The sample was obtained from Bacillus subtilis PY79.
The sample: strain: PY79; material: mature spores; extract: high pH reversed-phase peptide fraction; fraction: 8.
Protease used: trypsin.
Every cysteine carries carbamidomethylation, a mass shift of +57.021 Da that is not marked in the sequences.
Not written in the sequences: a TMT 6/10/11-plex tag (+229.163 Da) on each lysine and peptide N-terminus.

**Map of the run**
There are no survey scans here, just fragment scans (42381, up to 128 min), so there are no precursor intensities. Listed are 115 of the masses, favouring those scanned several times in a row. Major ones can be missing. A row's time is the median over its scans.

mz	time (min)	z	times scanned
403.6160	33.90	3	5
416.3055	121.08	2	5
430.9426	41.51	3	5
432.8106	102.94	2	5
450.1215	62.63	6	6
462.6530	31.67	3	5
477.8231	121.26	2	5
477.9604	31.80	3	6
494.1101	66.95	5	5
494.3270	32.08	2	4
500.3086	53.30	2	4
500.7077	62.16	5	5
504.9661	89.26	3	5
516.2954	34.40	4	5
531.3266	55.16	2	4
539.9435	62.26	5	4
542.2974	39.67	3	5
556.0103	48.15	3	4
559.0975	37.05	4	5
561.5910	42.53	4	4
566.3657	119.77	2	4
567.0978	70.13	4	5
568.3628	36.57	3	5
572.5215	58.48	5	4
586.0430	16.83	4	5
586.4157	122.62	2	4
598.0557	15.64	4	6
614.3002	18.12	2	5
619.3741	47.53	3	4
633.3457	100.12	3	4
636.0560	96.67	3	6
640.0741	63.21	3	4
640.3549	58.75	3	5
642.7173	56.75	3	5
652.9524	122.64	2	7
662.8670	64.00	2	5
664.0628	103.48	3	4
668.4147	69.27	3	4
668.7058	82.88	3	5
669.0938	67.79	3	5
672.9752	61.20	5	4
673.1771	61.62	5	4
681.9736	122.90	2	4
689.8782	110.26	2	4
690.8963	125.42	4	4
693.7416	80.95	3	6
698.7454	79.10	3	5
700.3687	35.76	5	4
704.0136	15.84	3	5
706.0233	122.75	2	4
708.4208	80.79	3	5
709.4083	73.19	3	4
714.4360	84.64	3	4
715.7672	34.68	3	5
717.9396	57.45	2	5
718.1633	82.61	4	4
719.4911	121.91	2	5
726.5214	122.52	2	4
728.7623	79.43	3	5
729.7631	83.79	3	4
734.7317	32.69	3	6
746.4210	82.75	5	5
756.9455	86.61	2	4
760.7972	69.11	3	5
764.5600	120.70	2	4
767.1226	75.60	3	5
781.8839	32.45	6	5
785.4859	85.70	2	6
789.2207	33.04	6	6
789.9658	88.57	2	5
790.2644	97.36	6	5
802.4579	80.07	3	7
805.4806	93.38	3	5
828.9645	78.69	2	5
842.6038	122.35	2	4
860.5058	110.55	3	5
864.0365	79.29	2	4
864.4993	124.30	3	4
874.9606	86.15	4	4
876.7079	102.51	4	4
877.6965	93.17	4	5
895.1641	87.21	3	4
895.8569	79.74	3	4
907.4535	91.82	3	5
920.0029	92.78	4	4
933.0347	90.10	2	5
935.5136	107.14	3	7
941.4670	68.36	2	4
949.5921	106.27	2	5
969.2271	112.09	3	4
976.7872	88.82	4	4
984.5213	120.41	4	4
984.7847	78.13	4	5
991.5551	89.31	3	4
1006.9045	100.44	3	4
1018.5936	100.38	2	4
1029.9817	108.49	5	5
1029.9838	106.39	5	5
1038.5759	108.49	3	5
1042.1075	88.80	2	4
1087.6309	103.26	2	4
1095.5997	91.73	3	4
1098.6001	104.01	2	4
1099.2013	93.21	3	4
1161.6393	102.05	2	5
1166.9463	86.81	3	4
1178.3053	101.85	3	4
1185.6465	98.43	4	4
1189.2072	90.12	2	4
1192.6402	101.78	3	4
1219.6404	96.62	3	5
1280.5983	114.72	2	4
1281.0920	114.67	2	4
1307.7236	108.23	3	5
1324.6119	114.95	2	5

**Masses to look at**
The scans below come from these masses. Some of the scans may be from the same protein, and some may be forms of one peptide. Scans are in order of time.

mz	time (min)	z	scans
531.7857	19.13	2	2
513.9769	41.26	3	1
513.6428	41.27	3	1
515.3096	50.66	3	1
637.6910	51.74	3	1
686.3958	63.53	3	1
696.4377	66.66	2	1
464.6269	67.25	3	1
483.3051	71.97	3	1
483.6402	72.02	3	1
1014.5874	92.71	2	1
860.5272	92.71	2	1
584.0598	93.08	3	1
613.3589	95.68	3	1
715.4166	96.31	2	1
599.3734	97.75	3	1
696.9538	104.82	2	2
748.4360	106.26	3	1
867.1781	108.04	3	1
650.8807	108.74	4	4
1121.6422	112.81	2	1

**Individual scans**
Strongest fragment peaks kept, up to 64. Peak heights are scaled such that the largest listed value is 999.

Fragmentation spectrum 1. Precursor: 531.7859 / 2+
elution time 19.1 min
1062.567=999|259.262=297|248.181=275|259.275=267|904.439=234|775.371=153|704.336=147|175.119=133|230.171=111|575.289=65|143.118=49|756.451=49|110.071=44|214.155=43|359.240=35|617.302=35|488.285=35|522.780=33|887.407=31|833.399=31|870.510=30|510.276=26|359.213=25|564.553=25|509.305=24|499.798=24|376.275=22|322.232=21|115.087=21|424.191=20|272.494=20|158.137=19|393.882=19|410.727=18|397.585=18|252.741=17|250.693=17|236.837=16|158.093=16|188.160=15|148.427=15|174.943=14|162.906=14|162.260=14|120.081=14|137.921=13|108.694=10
Peptide call: ESEEALR, more likely than not, 70%
Matched peaks: precursor 1062.57; b5 775.37; b4 704.34; y1 175.12; tag ion 230.17; b3 575.29; y3 359.24; y4 488.29; precursor-18^2 522.78; b1 359.21; y1-17 158.09

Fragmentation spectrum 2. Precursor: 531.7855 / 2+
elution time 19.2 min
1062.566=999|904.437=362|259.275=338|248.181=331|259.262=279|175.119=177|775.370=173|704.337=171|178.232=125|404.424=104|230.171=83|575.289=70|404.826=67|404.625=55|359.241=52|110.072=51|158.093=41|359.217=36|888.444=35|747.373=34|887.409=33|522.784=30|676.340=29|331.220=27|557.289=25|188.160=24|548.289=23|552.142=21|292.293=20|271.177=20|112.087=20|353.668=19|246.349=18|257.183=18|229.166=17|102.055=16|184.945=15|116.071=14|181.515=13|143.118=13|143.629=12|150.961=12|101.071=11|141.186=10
Peptide call: ESEEALR, more likely than not, 65%
Matched peaks: precursor 1062.57; y1 175.12; b5 775.37; b4 704.34; tag ion 230.17; b3 575.29; y3 359.24; y1-17 158.09; b1 359.22; a5 747.37; precursor-18^2 522.78; a4 676.34; a1 331.22; y2-17 271.18; imm R-17 112.09; imm E 102.06

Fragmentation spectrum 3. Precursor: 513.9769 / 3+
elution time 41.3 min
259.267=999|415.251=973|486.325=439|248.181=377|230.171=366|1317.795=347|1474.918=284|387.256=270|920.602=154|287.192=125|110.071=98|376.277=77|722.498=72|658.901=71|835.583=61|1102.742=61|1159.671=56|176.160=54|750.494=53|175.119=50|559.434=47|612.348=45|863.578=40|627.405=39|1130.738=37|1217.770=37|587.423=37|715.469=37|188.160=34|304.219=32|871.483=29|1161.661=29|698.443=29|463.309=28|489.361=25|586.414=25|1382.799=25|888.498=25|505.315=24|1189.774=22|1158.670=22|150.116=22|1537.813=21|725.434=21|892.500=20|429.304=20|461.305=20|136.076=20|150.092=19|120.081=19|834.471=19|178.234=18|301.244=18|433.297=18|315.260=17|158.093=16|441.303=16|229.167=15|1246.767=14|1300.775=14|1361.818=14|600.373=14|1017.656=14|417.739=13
Peptide call: KYLGPISM[+15.9949]R selected as M+1, highly likely, 90%
Matched peaks: tag ion 230.17; b4 920.60; a2 722.50; a3 835.58; a6 1102.74; b2 750.49; y1 175.12; a1 559.43; y6-64 612.35; b3 863.58; b6 1130.74; b7 1217.77; y8-64 888.50; a7 1189.77; y7-64 725.43; imm Y 136.08; y1-17 158.09; b5 1017.66

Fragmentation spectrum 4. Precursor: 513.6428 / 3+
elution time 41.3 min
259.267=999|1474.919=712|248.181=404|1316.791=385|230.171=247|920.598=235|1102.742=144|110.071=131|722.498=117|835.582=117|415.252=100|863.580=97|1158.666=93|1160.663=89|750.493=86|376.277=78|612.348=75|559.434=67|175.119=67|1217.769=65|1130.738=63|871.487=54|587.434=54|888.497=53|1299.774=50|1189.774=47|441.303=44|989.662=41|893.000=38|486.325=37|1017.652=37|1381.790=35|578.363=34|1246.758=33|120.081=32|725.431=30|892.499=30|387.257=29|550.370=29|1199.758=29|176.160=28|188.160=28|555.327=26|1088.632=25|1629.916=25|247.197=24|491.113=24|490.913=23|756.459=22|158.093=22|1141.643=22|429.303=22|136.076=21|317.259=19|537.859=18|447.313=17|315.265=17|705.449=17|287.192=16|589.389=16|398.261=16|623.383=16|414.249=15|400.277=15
Peptide call: KYLGPISM[+15.9949]R, almost certain, 99%
Matched peaks: tag ion 230.17; b4 920.60; a6 1102.74; a2 722.50; a3 835.58; b3 863.58; b2 750.49; y6-64 612.35; a1 559.43; y1 175.12; b7 1217.77; b6 1130.74; b1 587.43; y8-64 888.50; a7 1189.77; a5 989.66; b5 1017.65; y7-64 725.43; b7-18 1199.76; y5-64 555.33; y1-17 158.09; imm Y 136.08

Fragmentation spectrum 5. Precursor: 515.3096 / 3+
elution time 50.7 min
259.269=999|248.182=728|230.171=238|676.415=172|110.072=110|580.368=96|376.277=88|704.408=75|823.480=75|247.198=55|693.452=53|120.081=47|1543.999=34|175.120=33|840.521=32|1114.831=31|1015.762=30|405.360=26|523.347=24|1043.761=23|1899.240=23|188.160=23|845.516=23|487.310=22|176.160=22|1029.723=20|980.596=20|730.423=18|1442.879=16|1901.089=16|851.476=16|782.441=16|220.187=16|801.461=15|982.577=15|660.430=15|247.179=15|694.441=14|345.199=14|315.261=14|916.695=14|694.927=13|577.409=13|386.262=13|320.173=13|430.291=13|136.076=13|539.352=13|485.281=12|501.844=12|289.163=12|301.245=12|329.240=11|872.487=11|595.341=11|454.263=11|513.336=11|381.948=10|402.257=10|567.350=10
Peptide call: HSLHFLGFK, almost certain, 99%
Matched peaks: tag ion 230.17; a4 676.42; imm H 110.07; y3 580.37; y1 376.28; b4 704.41; a5 823.48; y4 693.45; imm F 120.08; y5 840.52; y2 523.35; b5 851.48; a3 539.35; b2 454.26; b3 567.35

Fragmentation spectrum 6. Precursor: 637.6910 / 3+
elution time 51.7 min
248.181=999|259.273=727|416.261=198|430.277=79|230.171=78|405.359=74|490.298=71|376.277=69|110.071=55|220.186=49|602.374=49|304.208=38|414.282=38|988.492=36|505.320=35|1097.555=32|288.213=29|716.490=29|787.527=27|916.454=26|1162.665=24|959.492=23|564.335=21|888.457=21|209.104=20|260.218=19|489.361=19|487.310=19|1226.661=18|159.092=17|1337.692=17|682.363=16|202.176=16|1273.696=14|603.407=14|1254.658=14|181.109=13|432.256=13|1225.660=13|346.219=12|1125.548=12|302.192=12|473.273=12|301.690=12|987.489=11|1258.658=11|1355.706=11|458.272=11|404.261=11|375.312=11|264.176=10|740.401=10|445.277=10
Peptide call: GRLQFLMM[+15.9949]SPEK, less likely, 35% / GRLQFLM[+15.9949]MSPEK, less likely, 25%
The doubt is over which residue is modified.
Matched peaks for the leading candidate: b5^2 416.26; tag ion 230.17; y1 376.28; y3 602.37; y2 505.32; y2-18 487.31; y9-18 1337.69; y3^2 301.69; y9 1355.71

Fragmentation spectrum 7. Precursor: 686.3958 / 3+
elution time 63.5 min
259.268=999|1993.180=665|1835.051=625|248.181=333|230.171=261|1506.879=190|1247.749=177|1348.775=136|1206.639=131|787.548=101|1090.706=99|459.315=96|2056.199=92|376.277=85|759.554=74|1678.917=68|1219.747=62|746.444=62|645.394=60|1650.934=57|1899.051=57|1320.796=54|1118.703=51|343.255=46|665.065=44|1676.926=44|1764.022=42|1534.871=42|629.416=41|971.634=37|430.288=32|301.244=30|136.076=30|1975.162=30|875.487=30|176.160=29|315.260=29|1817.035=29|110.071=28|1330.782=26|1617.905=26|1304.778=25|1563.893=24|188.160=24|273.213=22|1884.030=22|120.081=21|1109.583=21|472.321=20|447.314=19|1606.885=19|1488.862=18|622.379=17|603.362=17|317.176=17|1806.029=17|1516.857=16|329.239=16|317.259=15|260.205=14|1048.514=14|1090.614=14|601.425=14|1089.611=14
Peptide call: LSKPSFETWM[+15.9949]K, almost certain, 99%
Matched peaks: tag ion 230.17; a9 1506.88; b7 1247.75; y8-64 1206.64; b3 787.55; a6 1090.71; y2-64 459.32; y1 376.28; a3 759.55; a7 1219.75; y4-64 746.44; y3-64 645.39; y10-64 1650.93; b6 1118.70; b1 343.26; precursor-64^3 665.07; b9 1534.87; b5 971.63; b2 430.29; y5-64 875.49; a1 315.26; b8-18 1330.78; b10-64 1617.91; y9-64 1563.89; imm F 120.08; y7-64 1109.58; b9-18 1516.86

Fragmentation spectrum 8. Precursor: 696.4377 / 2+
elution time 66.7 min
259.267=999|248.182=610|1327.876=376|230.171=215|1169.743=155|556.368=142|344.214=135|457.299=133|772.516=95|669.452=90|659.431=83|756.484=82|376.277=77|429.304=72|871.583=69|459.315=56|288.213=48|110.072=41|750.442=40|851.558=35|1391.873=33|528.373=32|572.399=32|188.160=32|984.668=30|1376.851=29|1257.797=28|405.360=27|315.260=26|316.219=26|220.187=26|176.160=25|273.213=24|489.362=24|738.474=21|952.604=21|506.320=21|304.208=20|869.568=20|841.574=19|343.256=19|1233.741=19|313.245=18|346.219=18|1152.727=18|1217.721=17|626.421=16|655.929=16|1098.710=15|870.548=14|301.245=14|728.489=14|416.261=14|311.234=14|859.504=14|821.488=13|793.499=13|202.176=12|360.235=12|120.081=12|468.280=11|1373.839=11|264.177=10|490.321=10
Peptide call: NIVLSLM[+15.9949]K, almost certain, 99%
Matched peaks: tag ion 230.17; b3 556.37; b1 344.21; b2 457.30; y5-64 772.52; b4 669.45; y4-64 659.43; b5 756.48; y1 376.28; a2 429.30; y6-64 871.58; y2-64 459.32; b6-18 851.56; precursor 1391.87; a3 528.37; y3-64 572.40; y7-64 984.67; a1 316.22; b5-18 738.47; b7-64 952.60; b6 869.57; a6 841.57; a5 728.49

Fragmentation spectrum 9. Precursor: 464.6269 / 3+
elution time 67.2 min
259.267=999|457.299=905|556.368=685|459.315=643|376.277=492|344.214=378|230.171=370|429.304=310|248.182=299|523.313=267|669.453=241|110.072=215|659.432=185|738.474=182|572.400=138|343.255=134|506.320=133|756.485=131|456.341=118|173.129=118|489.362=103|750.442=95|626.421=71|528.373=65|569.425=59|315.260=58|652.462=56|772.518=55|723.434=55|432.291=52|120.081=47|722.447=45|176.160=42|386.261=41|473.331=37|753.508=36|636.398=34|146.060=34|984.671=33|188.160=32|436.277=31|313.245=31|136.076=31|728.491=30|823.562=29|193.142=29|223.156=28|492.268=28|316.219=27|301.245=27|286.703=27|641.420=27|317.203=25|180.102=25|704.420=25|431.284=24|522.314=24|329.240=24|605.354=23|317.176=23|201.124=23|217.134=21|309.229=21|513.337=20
The same neutral mass as scan 8, in a different charge state. Recurring here: that scan's b1, b2, b3, b4, b5 and y1.
Peptide call: NIVLSLM[+15.9949]K, almost certain, 99%
Matched peaks: b2 457.30; b3 556.37; y2-64 459.32; y1 376.28; b1 344.21; tag ion 230.17; a2 429.30; y2 523.31; b4 669.45; y4-64 659.43; b5-18 738.47; y3-64 572.40; b5 756.49; internal LS-28 173.13; a3 528.37; y5-64 772.52; y4 723.43; y3 636.40; y7-64 984.67; a5 728.49; a1 316.22; internal LS 201.12

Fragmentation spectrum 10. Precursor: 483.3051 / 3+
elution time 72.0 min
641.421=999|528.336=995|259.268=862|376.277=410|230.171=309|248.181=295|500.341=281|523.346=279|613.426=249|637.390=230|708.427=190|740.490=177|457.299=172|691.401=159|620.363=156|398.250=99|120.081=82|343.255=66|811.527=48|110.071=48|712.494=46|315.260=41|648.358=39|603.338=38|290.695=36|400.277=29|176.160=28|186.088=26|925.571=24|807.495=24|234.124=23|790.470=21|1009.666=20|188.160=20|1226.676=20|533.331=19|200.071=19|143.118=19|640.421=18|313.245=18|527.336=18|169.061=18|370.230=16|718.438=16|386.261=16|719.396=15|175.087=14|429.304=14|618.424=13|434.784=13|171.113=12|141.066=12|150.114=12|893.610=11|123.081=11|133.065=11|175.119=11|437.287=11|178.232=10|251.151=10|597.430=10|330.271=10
Peptide call: IGGALVANFK, almost certain, 99%
Matched peaks: b5 641.42; b4 528.34; y1 376.28; tag ion 230.17; a4 500.34; y2 523.35; a5 613.43; y3 637.39; y4 708.43; b6 740.49; b3 457.30; y4-17 691.40; y3-17 620.36; imm F 120.08; b1 343.26; b7 811.53; a6 712.49; a1 315.26; b2 400.28; internal AN 186.09; b8 925.57; y5 807.50; y5-17 790.47; internal VA-28 143.12; a3 429.30; internal VA 171.11

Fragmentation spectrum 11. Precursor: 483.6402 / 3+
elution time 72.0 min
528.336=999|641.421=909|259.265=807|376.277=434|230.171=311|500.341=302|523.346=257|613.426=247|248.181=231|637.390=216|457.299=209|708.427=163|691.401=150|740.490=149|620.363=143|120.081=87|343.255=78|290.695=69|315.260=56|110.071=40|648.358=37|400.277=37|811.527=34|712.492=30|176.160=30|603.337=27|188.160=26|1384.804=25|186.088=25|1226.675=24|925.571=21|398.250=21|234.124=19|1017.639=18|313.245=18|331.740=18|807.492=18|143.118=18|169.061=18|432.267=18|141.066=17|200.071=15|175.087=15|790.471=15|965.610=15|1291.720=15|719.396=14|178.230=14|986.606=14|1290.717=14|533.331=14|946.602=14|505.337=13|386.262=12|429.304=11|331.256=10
Peptide call: IGGALVANFK selected as M+1, almost certain, 99%
Matched peaks: b4 528.34; b5 641.42; y1 376.28; tag ion 230.17; a4 500.34; y2 523.35; a5 613.43; y3 637.39; b3 457.30; y4 708.43; y4-17 691.40; b6 740.49; y3-17 620.36; imm F 120.08; b1 343.26; a1 315.26; b2 400.28; b7 811.53; a6 712.49; internal AN 186.09; b8 925.57; y5 807.49; y5-17 790.47; y2-18 505.34; a3 429.30

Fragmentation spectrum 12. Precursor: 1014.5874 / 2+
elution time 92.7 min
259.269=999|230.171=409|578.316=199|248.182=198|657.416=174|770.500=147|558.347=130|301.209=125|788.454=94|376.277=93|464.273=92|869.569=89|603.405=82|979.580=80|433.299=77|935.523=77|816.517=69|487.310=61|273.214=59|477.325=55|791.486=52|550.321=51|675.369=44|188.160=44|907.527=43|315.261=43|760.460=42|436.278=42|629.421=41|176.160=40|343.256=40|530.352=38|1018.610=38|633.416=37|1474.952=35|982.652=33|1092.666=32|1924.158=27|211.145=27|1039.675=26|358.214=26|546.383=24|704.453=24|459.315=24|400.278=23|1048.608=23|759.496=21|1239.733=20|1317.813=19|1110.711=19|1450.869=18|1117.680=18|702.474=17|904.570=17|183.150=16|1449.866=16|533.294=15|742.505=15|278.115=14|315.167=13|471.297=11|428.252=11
Peptide call: AYNPLFIYGGVGLGK selected as M+1, almost certain, 99%
Matched peaks: tag ion 230.17; b3 578.32; b1 301.21; b5 788.45; y1 376.28; b2 464.27; y4 603.41; y8 979.58; y2 433.30; b6 935.52; y7 816.52; a1 273.21; a3 550.32; b4 675.37; a6 907.53; a5 760.46; a2 436.28; y9 1092.67; internal PLF 358.21; y3 546.38; b7 1048.61; y6 759.50; y10 1239.73; y12 13C 1450.87; y5 702.47; y12 1449.87; internal YGG 278.12; internal PLFI 471.30

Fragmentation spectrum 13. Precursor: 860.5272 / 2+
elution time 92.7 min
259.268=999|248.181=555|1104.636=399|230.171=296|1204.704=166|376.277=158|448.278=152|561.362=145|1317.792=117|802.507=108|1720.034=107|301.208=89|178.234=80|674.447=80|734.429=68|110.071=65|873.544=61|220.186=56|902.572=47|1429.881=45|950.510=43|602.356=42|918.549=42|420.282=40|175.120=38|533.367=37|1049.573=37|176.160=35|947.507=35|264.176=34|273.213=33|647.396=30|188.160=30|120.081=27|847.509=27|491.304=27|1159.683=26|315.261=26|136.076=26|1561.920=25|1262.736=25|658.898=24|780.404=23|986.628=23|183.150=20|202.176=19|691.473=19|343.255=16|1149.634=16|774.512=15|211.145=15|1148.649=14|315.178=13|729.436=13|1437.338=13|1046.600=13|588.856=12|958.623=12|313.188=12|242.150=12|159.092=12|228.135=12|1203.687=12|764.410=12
Peptide call: none found
A peptide near this m/z would explain some peaks: IKSDSDVLLVVGIGGSYLGAR (3+), giving y1 175.12; y8 780.40; b4 902.57; y10 950.51; y11 1049.57; b6 1104.64; y12 1148.65

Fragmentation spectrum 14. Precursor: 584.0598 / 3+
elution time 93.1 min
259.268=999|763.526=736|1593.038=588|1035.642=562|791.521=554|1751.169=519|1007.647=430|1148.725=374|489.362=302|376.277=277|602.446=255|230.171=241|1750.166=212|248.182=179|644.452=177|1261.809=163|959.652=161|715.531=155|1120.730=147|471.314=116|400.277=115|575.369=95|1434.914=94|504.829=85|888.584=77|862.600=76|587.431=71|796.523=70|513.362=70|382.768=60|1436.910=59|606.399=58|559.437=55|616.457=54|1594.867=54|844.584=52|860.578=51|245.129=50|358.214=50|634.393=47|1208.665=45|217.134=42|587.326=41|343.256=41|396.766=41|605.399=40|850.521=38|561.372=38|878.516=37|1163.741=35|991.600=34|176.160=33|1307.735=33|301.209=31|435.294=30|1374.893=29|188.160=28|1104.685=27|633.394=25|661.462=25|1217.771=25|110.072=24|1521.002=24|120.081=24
Peptide call: KGFPFLLLK, almost certain, 99%
Matched peaks: a3 763.53; b5 1035.64; b3 791.52; a5 1007.65; b6 1148.73; y2 489.36; y1 376.28; y3 602.45; tag ion 230.17; precursor 1750.17; b2 644.45; b7 1261.81; y6 959.65; y4 715.53; a6 1120.73; y5 862.60; b1 587.43; a1 559.44; a2 616.46; internal FP 245.13; internal PFL 358.21; internal FP-28 217.13; y8 1163.74; b8 1374.89; imm F 120.08

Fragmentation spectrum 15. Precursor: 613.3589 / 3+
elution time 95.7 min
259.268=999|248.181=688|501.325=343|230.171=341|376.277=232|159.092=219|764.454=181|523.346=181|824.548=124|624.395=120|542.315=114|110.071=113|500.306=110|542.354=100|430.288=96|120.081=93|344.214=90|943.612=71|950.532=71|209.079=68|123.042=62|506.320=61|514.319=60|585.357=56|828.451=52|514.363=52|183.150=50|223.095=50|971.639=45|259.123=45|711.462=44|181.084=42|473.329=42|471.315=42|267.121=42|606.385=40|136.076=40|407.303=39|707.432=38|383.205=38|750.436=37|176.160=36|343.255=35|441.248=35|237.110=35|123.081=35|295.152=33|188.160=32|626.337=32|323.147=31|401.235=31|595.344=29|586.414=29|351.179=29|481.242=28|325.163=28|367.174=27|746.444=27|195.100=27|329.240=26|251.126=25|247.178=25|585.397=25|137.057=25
Peptide call: SLAIPIWGM[+15.9949]TFK, almost certain, 98%
Matched peaks: b3 501.33; tag ion 230.17; y1 376.28; imm W 159.09; y5-64 764.45; y2 523.35; b6 824.55; y3 624.40; b2 430.29; imm F 120.08; y6-64 950.53; y2-17 506.32; y5 828.45; b5 711.46; a3 473.33; y3-18 606.39; y4-64 707.43

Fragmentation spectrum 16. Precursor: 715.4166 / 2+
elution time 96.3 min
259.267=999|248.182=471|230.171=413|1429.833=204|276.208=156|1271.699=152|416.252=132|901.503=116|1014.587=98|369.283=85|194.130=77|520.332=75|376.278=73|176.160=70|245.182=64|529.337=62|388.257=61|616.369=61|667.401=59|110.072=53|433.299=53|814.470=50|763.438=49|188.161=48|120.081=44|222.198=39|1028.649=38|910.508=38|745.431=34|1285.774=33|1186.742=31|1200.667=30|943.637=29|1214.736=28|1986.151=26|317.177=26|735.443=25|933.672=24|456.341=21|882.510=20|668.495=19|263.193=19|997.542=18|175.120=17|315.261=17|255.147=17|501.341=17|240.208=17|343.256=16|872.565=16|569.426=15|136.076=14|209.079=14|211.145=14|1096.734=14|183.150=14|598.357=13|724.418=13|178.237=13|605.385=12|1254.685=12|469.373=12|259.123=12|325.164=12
Peptide call: WLSFFSGK, almost certain, 99%
Matched peaks: tag ion 230.17; precursor 1429.83; b1 416.25; y6 901.50; y7 1014.59; y3 520.33; y1 376.28; b2 529.34; a1 388.26; b3 616.37; y4 667.40; y2 433.30; y5 814.47; b4 763.44; imm F 120.08; b5 910.51; b4-18 745.43; a4 735.44; a5 882.51; b6 997.54; a2 501.34; b3-18 598.36

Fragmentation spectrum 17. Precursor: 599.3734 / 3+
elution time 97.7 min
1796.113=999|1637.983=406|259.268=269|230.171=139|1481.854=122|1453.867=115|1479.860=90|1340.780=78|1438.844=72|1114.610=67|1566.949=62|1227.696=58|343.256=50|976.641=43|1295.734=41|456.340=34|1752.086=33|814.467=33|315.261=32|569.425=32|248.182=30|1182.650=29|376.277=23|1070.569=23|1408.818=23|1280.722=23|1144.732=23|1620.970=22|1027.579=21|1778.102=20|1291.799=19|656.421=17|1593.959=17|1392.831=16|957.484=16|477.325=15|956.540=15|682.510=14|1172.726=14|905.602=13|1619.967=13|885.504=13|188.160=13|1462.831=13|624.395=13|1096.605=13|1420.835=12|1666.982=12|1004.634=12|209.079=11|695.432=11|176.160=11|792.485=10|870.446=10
Peptide call: IKQICFATK, about even, 60%
Matched peaks: precursor 1796.11; tag ion 230.17; y8 1453.87; b1 343.26; a1 315.26; y1 376.28; y2 477.33; b2-18 682.51; y7 1096.61; b8 1420.84; y4 695.43

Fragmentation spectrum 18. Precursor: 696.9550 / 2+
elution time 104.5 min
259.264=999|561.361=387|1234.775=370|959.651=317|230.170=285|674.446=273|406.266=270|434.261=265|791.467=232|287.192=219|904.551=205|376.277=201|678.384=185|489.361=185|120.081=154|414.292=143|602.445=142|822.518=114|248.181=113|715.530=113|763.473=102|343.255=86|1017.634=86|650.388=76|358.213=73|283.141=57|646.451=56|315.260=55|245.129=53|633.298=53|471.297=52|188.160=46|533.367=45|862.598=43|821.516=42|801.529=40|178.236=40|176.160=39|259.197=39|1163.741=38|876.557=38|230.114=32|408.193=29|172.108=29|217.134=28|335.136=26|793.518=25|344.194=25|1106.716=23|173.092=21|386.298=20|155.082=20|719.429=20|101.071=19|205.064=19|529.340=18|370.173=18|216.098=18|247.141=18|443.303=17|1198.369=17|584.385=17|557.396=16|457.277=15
Relative to scan 14, this peptide measures about 357.26 Da lighter. Shared peaks include that scan's y1, y2, y3, y4, y5 and y6. Moved by the same mass: scan 14's b2 to 287.19 (b1 here), b3 to 434.26 (b2 here), b5 to 678.38 (b4 here), b6 to 791.47 (b5 here), b7 to 904.55 (b6 here).
Peptide call: GFPFLLLK, almost certain, 99%
Matched peaks: y6 959.65; tag ion 230.17; a2 406.27; b2 434.26; b5 791.47; b1 287.19; b6 904.55; y1 376.28; b4 678.38; y2 489.36; imm F 120.08; y3 602.45; y4 715.53; a5 763.47; b7 1017.63; a4 650.39; internal PFL 358.21; internal PFLL 471.30; y5 862.60; a1 259.20; a6 876.56; y7 1106.72; internal PFLLL 584.39

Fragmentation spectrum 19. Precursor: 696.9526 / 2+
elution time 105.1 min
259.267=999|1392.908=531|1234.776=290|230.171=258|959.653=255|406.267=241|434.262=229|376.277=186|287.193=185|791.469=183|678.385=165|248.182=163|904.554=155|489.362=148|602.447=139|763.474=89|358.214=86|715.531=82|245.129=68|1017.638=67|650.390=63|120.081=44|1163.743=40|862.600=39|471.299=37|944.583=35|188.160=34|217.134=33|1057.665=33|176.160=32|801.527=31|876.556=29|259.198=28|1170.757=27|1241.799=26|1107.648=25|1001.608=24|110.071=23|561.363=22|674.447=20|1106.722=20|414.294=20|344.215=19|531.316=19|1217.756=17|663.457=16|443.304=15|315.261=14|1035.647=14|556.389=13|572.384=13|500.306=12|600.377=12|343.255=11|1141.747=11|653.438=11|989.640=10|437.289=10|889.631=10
Same precursor as scan 18. The peaks in common include scan 18's b7, y1, y2, y3, y4, y5, y6 and y7.
Peptide call: GFPFLLLK, almost certain, 99%
Matched peaks: precursor 1392.91; tag ion 230.17; y6 959.65; a2 406.27; b2 434.26; y1 376.28; b1 287.19; b5 791.47; b4 678.39; b6 904.55; y2 489.36; y3 602.45; a5 763.47; internal PFL 358.21; y4 715.53; internal FP 245.13; b7 1017.64; a4 650.39; imm F 120.08; y5 862.60; internal PFLL 471.30; internal FP-28 217.13; a6 876.56; a1 259.20; y7 1106.72; b3 531.32; a7 989.64

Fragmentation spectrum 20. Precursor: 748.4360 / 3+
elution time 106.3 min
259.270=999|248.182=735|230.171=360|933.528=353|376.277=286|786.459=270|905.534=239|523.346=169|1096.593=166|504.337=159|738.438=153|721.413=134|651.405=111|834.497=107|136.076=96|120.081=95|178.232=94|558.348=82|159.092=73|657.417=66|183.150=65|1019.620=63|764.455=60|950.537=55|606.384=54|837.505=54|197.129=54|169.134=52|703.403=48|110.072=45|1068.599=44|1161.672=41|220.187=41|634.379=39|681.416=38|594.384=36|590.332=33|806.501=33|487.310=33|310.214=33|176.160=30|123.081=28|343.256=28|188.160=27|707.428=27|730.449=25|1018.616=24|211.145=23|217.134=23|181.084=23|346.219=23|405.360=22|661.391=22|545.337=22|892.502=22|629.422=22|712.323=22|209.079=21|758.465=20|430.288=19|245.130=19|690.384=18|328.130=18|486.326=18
Peptide call: LSFGSLAIPIWGM[+15.9949]TFK selected as M+1, more likely than not, 75% / LSFGSLAIPIW[+15.9949]GMTFK selected as M+1, less likely, 10%
The doubt is over which residue is modified.
Matched peaks for the leading candidate: tag ion 230.17; y1 376.28; b7 905.53; y2 523.35; b5 721.41; b6 834.50; imm F 120.08; imm W 159.09; b8 13C 1019.62; y5-64 764.46; y6-64 950.54; y3-18 606.38; b5-18 703.40; b4 634.38; a6 806.50; b1 343.26; y4-64 707.43; b8 1018.62; b2 430.29

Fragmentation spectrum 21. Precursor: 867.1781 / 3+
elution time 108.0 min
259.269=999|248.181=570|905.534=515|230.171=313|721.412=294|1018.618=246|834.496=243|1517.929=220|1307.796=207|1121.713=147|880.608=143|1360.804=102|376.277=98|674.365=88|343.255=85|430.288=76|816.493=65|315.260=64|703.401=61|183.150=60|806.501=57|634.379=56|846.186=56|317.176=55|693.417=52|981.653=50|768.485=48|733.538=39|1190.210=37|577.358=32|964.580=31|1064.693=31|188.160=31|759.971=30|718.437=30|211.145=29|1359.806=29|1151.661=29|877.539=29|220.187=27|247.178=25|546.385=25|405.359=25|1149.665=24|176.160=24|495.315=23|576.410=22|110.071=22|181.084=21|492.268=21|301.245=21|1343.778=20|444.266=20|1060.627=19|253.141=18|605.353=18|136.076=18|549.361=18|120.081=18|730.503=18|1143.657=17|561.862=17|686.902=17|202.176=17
Peptide call: LSFGSLAIPIWGM[+15.9949]TFKK, almost certain, 99%
Matched peaks: b7 905.53; tag ion 230.17; b5 721.41; b8 1018.62; b6 834.50; y9-64 1517.93; y7-64 1307.80; y6-64 1121.71; y3 880.61; y1 376.28; b1 343.26; b2 430.29; b6-18 816.49; a1 315.26; b5-18 703.40; a6 806.50; b4 634.38; a5 693.42; y4 981.65; y2 733.54; b3 577.36; y5-64 1064.69; a7 877.54; a3 549.36; imm F 120.08

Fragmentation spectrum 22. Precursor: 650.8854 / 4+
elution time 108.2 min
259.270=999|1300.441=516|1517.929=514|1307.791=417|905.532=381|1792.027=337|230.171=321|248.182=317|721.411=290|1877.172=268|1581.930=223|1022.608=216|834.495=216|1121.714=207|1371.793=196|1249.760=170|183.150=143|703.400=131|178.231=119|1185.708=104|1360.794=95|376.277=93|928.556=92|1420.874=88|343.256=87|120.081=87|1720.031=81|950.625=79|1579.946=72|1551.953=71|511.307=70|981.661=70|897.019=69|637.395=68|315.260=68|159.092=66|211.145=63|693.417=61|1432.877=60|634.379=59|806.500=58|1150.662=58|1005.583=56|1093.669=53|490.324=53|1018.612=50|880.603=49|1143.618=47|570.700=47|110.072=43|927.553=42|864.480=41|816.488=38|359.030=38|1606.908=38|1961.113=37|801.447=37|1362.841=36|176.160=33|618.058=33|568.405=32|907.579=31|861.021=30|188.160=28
Peptide call: LSFGSLAIPIWGM[+15.9949]TFKK selected as M+1, almost certain, 98%
Matched peaks: y9-64 1517.93; y7-64 1307.79; b7 905.53; tag ion 230.17; b5 721.41; y9 1581.93; b6 834.50; y6-64 1121.71; y7 1371.79; b5-18 703.40; y6 1185.71; y1 376.28; y8-64 1420.87; b1 343.26; imm F 120.08; y4 981.66; a1 315.26; imm W 159.09; a5 693.42; b4 634.38; a6 806.50; b8 1018.61; y3 880.60; b6-18 816.49

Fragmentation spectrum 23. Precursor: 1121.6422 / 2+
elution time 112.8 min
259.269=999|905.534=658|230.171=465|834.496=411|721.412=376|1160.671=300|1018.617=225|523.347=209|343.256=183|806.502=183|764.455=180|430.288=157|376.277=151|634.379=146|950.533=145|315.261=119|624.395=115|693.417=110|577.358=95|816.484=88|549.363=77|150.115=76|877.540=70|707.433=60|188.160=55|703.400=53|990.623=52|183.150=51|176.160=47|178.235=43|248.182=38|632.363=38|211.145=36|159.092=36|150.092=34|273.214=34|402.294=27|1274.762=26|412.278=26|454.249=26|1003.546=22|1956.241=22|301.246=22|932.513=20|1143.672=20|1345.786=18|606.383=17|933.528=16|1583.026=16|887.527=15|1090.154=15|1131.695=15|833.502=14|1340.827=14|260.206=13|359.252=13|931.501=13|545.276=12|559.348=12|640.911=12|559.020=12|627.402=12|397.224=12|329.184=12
Against scan 21, this peptide measures about 357.24 Da lighter. Recurring here: that scan's b2, b3, b4, b5, b6, b7, b8 and y1. Shifted by that mass: that scan's y4 to 624.40 (y3 here).
Peptide call: LSFGSLAIPIWGM[+15.9949]TFK, almost certain, 99%
Matched peaks: b7 905.53; tag ion 230.17; b6 834.50; b5 721.41; y8-64 1160.67; b8 1018.62; y2 523.35; b1 343.26; a6 806.50; y5-64 764.46; b2 430.29; y1 376.28; b4 634.38; y6-64 950.53; a1 315.26; y3 624.40; a5 693.42; b3 577.36; b6-18 816.48; a3 549.36; a7 877.54; y4-64 707.43; b5-18 703.40; a8 990.62; internal IP-28 183.15; internal IP 211.15; imm W 159.09; a2 402.29; b2-18 412.28; internal PIWG 454.25; y3-18 606.38; b7-18 887.53; y1-17 359.25; b3-18 559.35; internal PIW 397.22; internal GSLA 329.18

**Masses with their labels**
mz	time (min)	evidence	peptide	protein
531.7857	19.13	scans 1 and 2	ESEEALR (uncertain)	yqfD, if the peptide is right
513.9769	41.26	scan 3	KYLGPISM[+15.9949]R selected as M+1	ponA
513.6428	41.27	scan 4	KYLGPISM[+15.9949]R	ponA
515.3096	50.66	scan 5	HSLHFLGFK	yqfD
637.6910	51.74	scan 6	GRLQFLMM[+15.9949]SPEK (only a guess)	yqfD, if the peptide is right
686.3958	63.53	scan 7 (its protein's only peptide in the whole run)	LSKPSFETWM[+15.9949]K	dnaA (rests on one peptide)
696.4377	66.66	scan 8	NIVLSLM[+15.9949]K	ponA
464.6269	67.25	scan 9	NIVLSLM[+15.9949]K	ponA
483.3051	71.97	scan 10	IGGALVANFK	ponA
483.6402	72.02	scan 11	IGGALVANFK selected as M+1	ponA
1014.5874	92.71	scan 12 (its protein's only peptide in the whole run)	AYNPLFIYGGVGLGK selected as M+1	dnaA (rests on one peptide)
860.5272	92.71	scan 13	no label	-
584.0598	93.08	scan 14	KGFPFLLLK	yqfD
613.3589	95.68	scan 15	SLAIPIWGM[+15.9949]TFK	yqfD
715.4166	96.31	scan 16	WLSFFSGK	yqfD
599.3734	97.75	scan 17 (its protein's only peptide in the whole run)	IKQICFATK (uncertain)	Polyketide synthase type I (A0A0D1KQB2), if the peptide is right (rests on one peptide)
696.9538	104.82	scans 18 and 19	GFPFLLLK	yqfD
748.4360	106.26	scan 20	LSFGSLAIPIWGM[+15.9949]TFK selected as M+1 (site uncertain)	yqfD
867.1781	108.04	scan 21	LSFGSLAIPIWGM[+15.9949]TFKK	yqfD
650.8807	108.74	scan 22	LSFGSLAIPIWGM[+15.9949]TFKK selected as M+1	yqfD
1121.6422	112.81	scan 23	LSFGSLAIPIWGM[+15.9949]TFK	yqfD

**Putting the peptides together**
- Scans 3, 4, 8, 9, 10 and 11: 3 peptides of Penicillin-binding protein 1A/1B (ponA, P39793). These scans cover residues 130-139, 253-260 and 432-440 of its 914 residues.
- Scans 5, 14, 15, 16, 18, 19, 20, 21, 22 and 23: 7 peptides of Uncharacterized protein YqfD (yqfD, P54469). These scans cover residues 5-12, 75-83, 275-291 and 304-312 of its 398 residues. Scans 1, 2 and 6 may belong here too.
- Scans 7 and 12: 2 peptides of Chromosomal replication initiator protein DnaA (dnaA, P05648). These scans cover residues 19-29 and 143-157 of its 446 residues.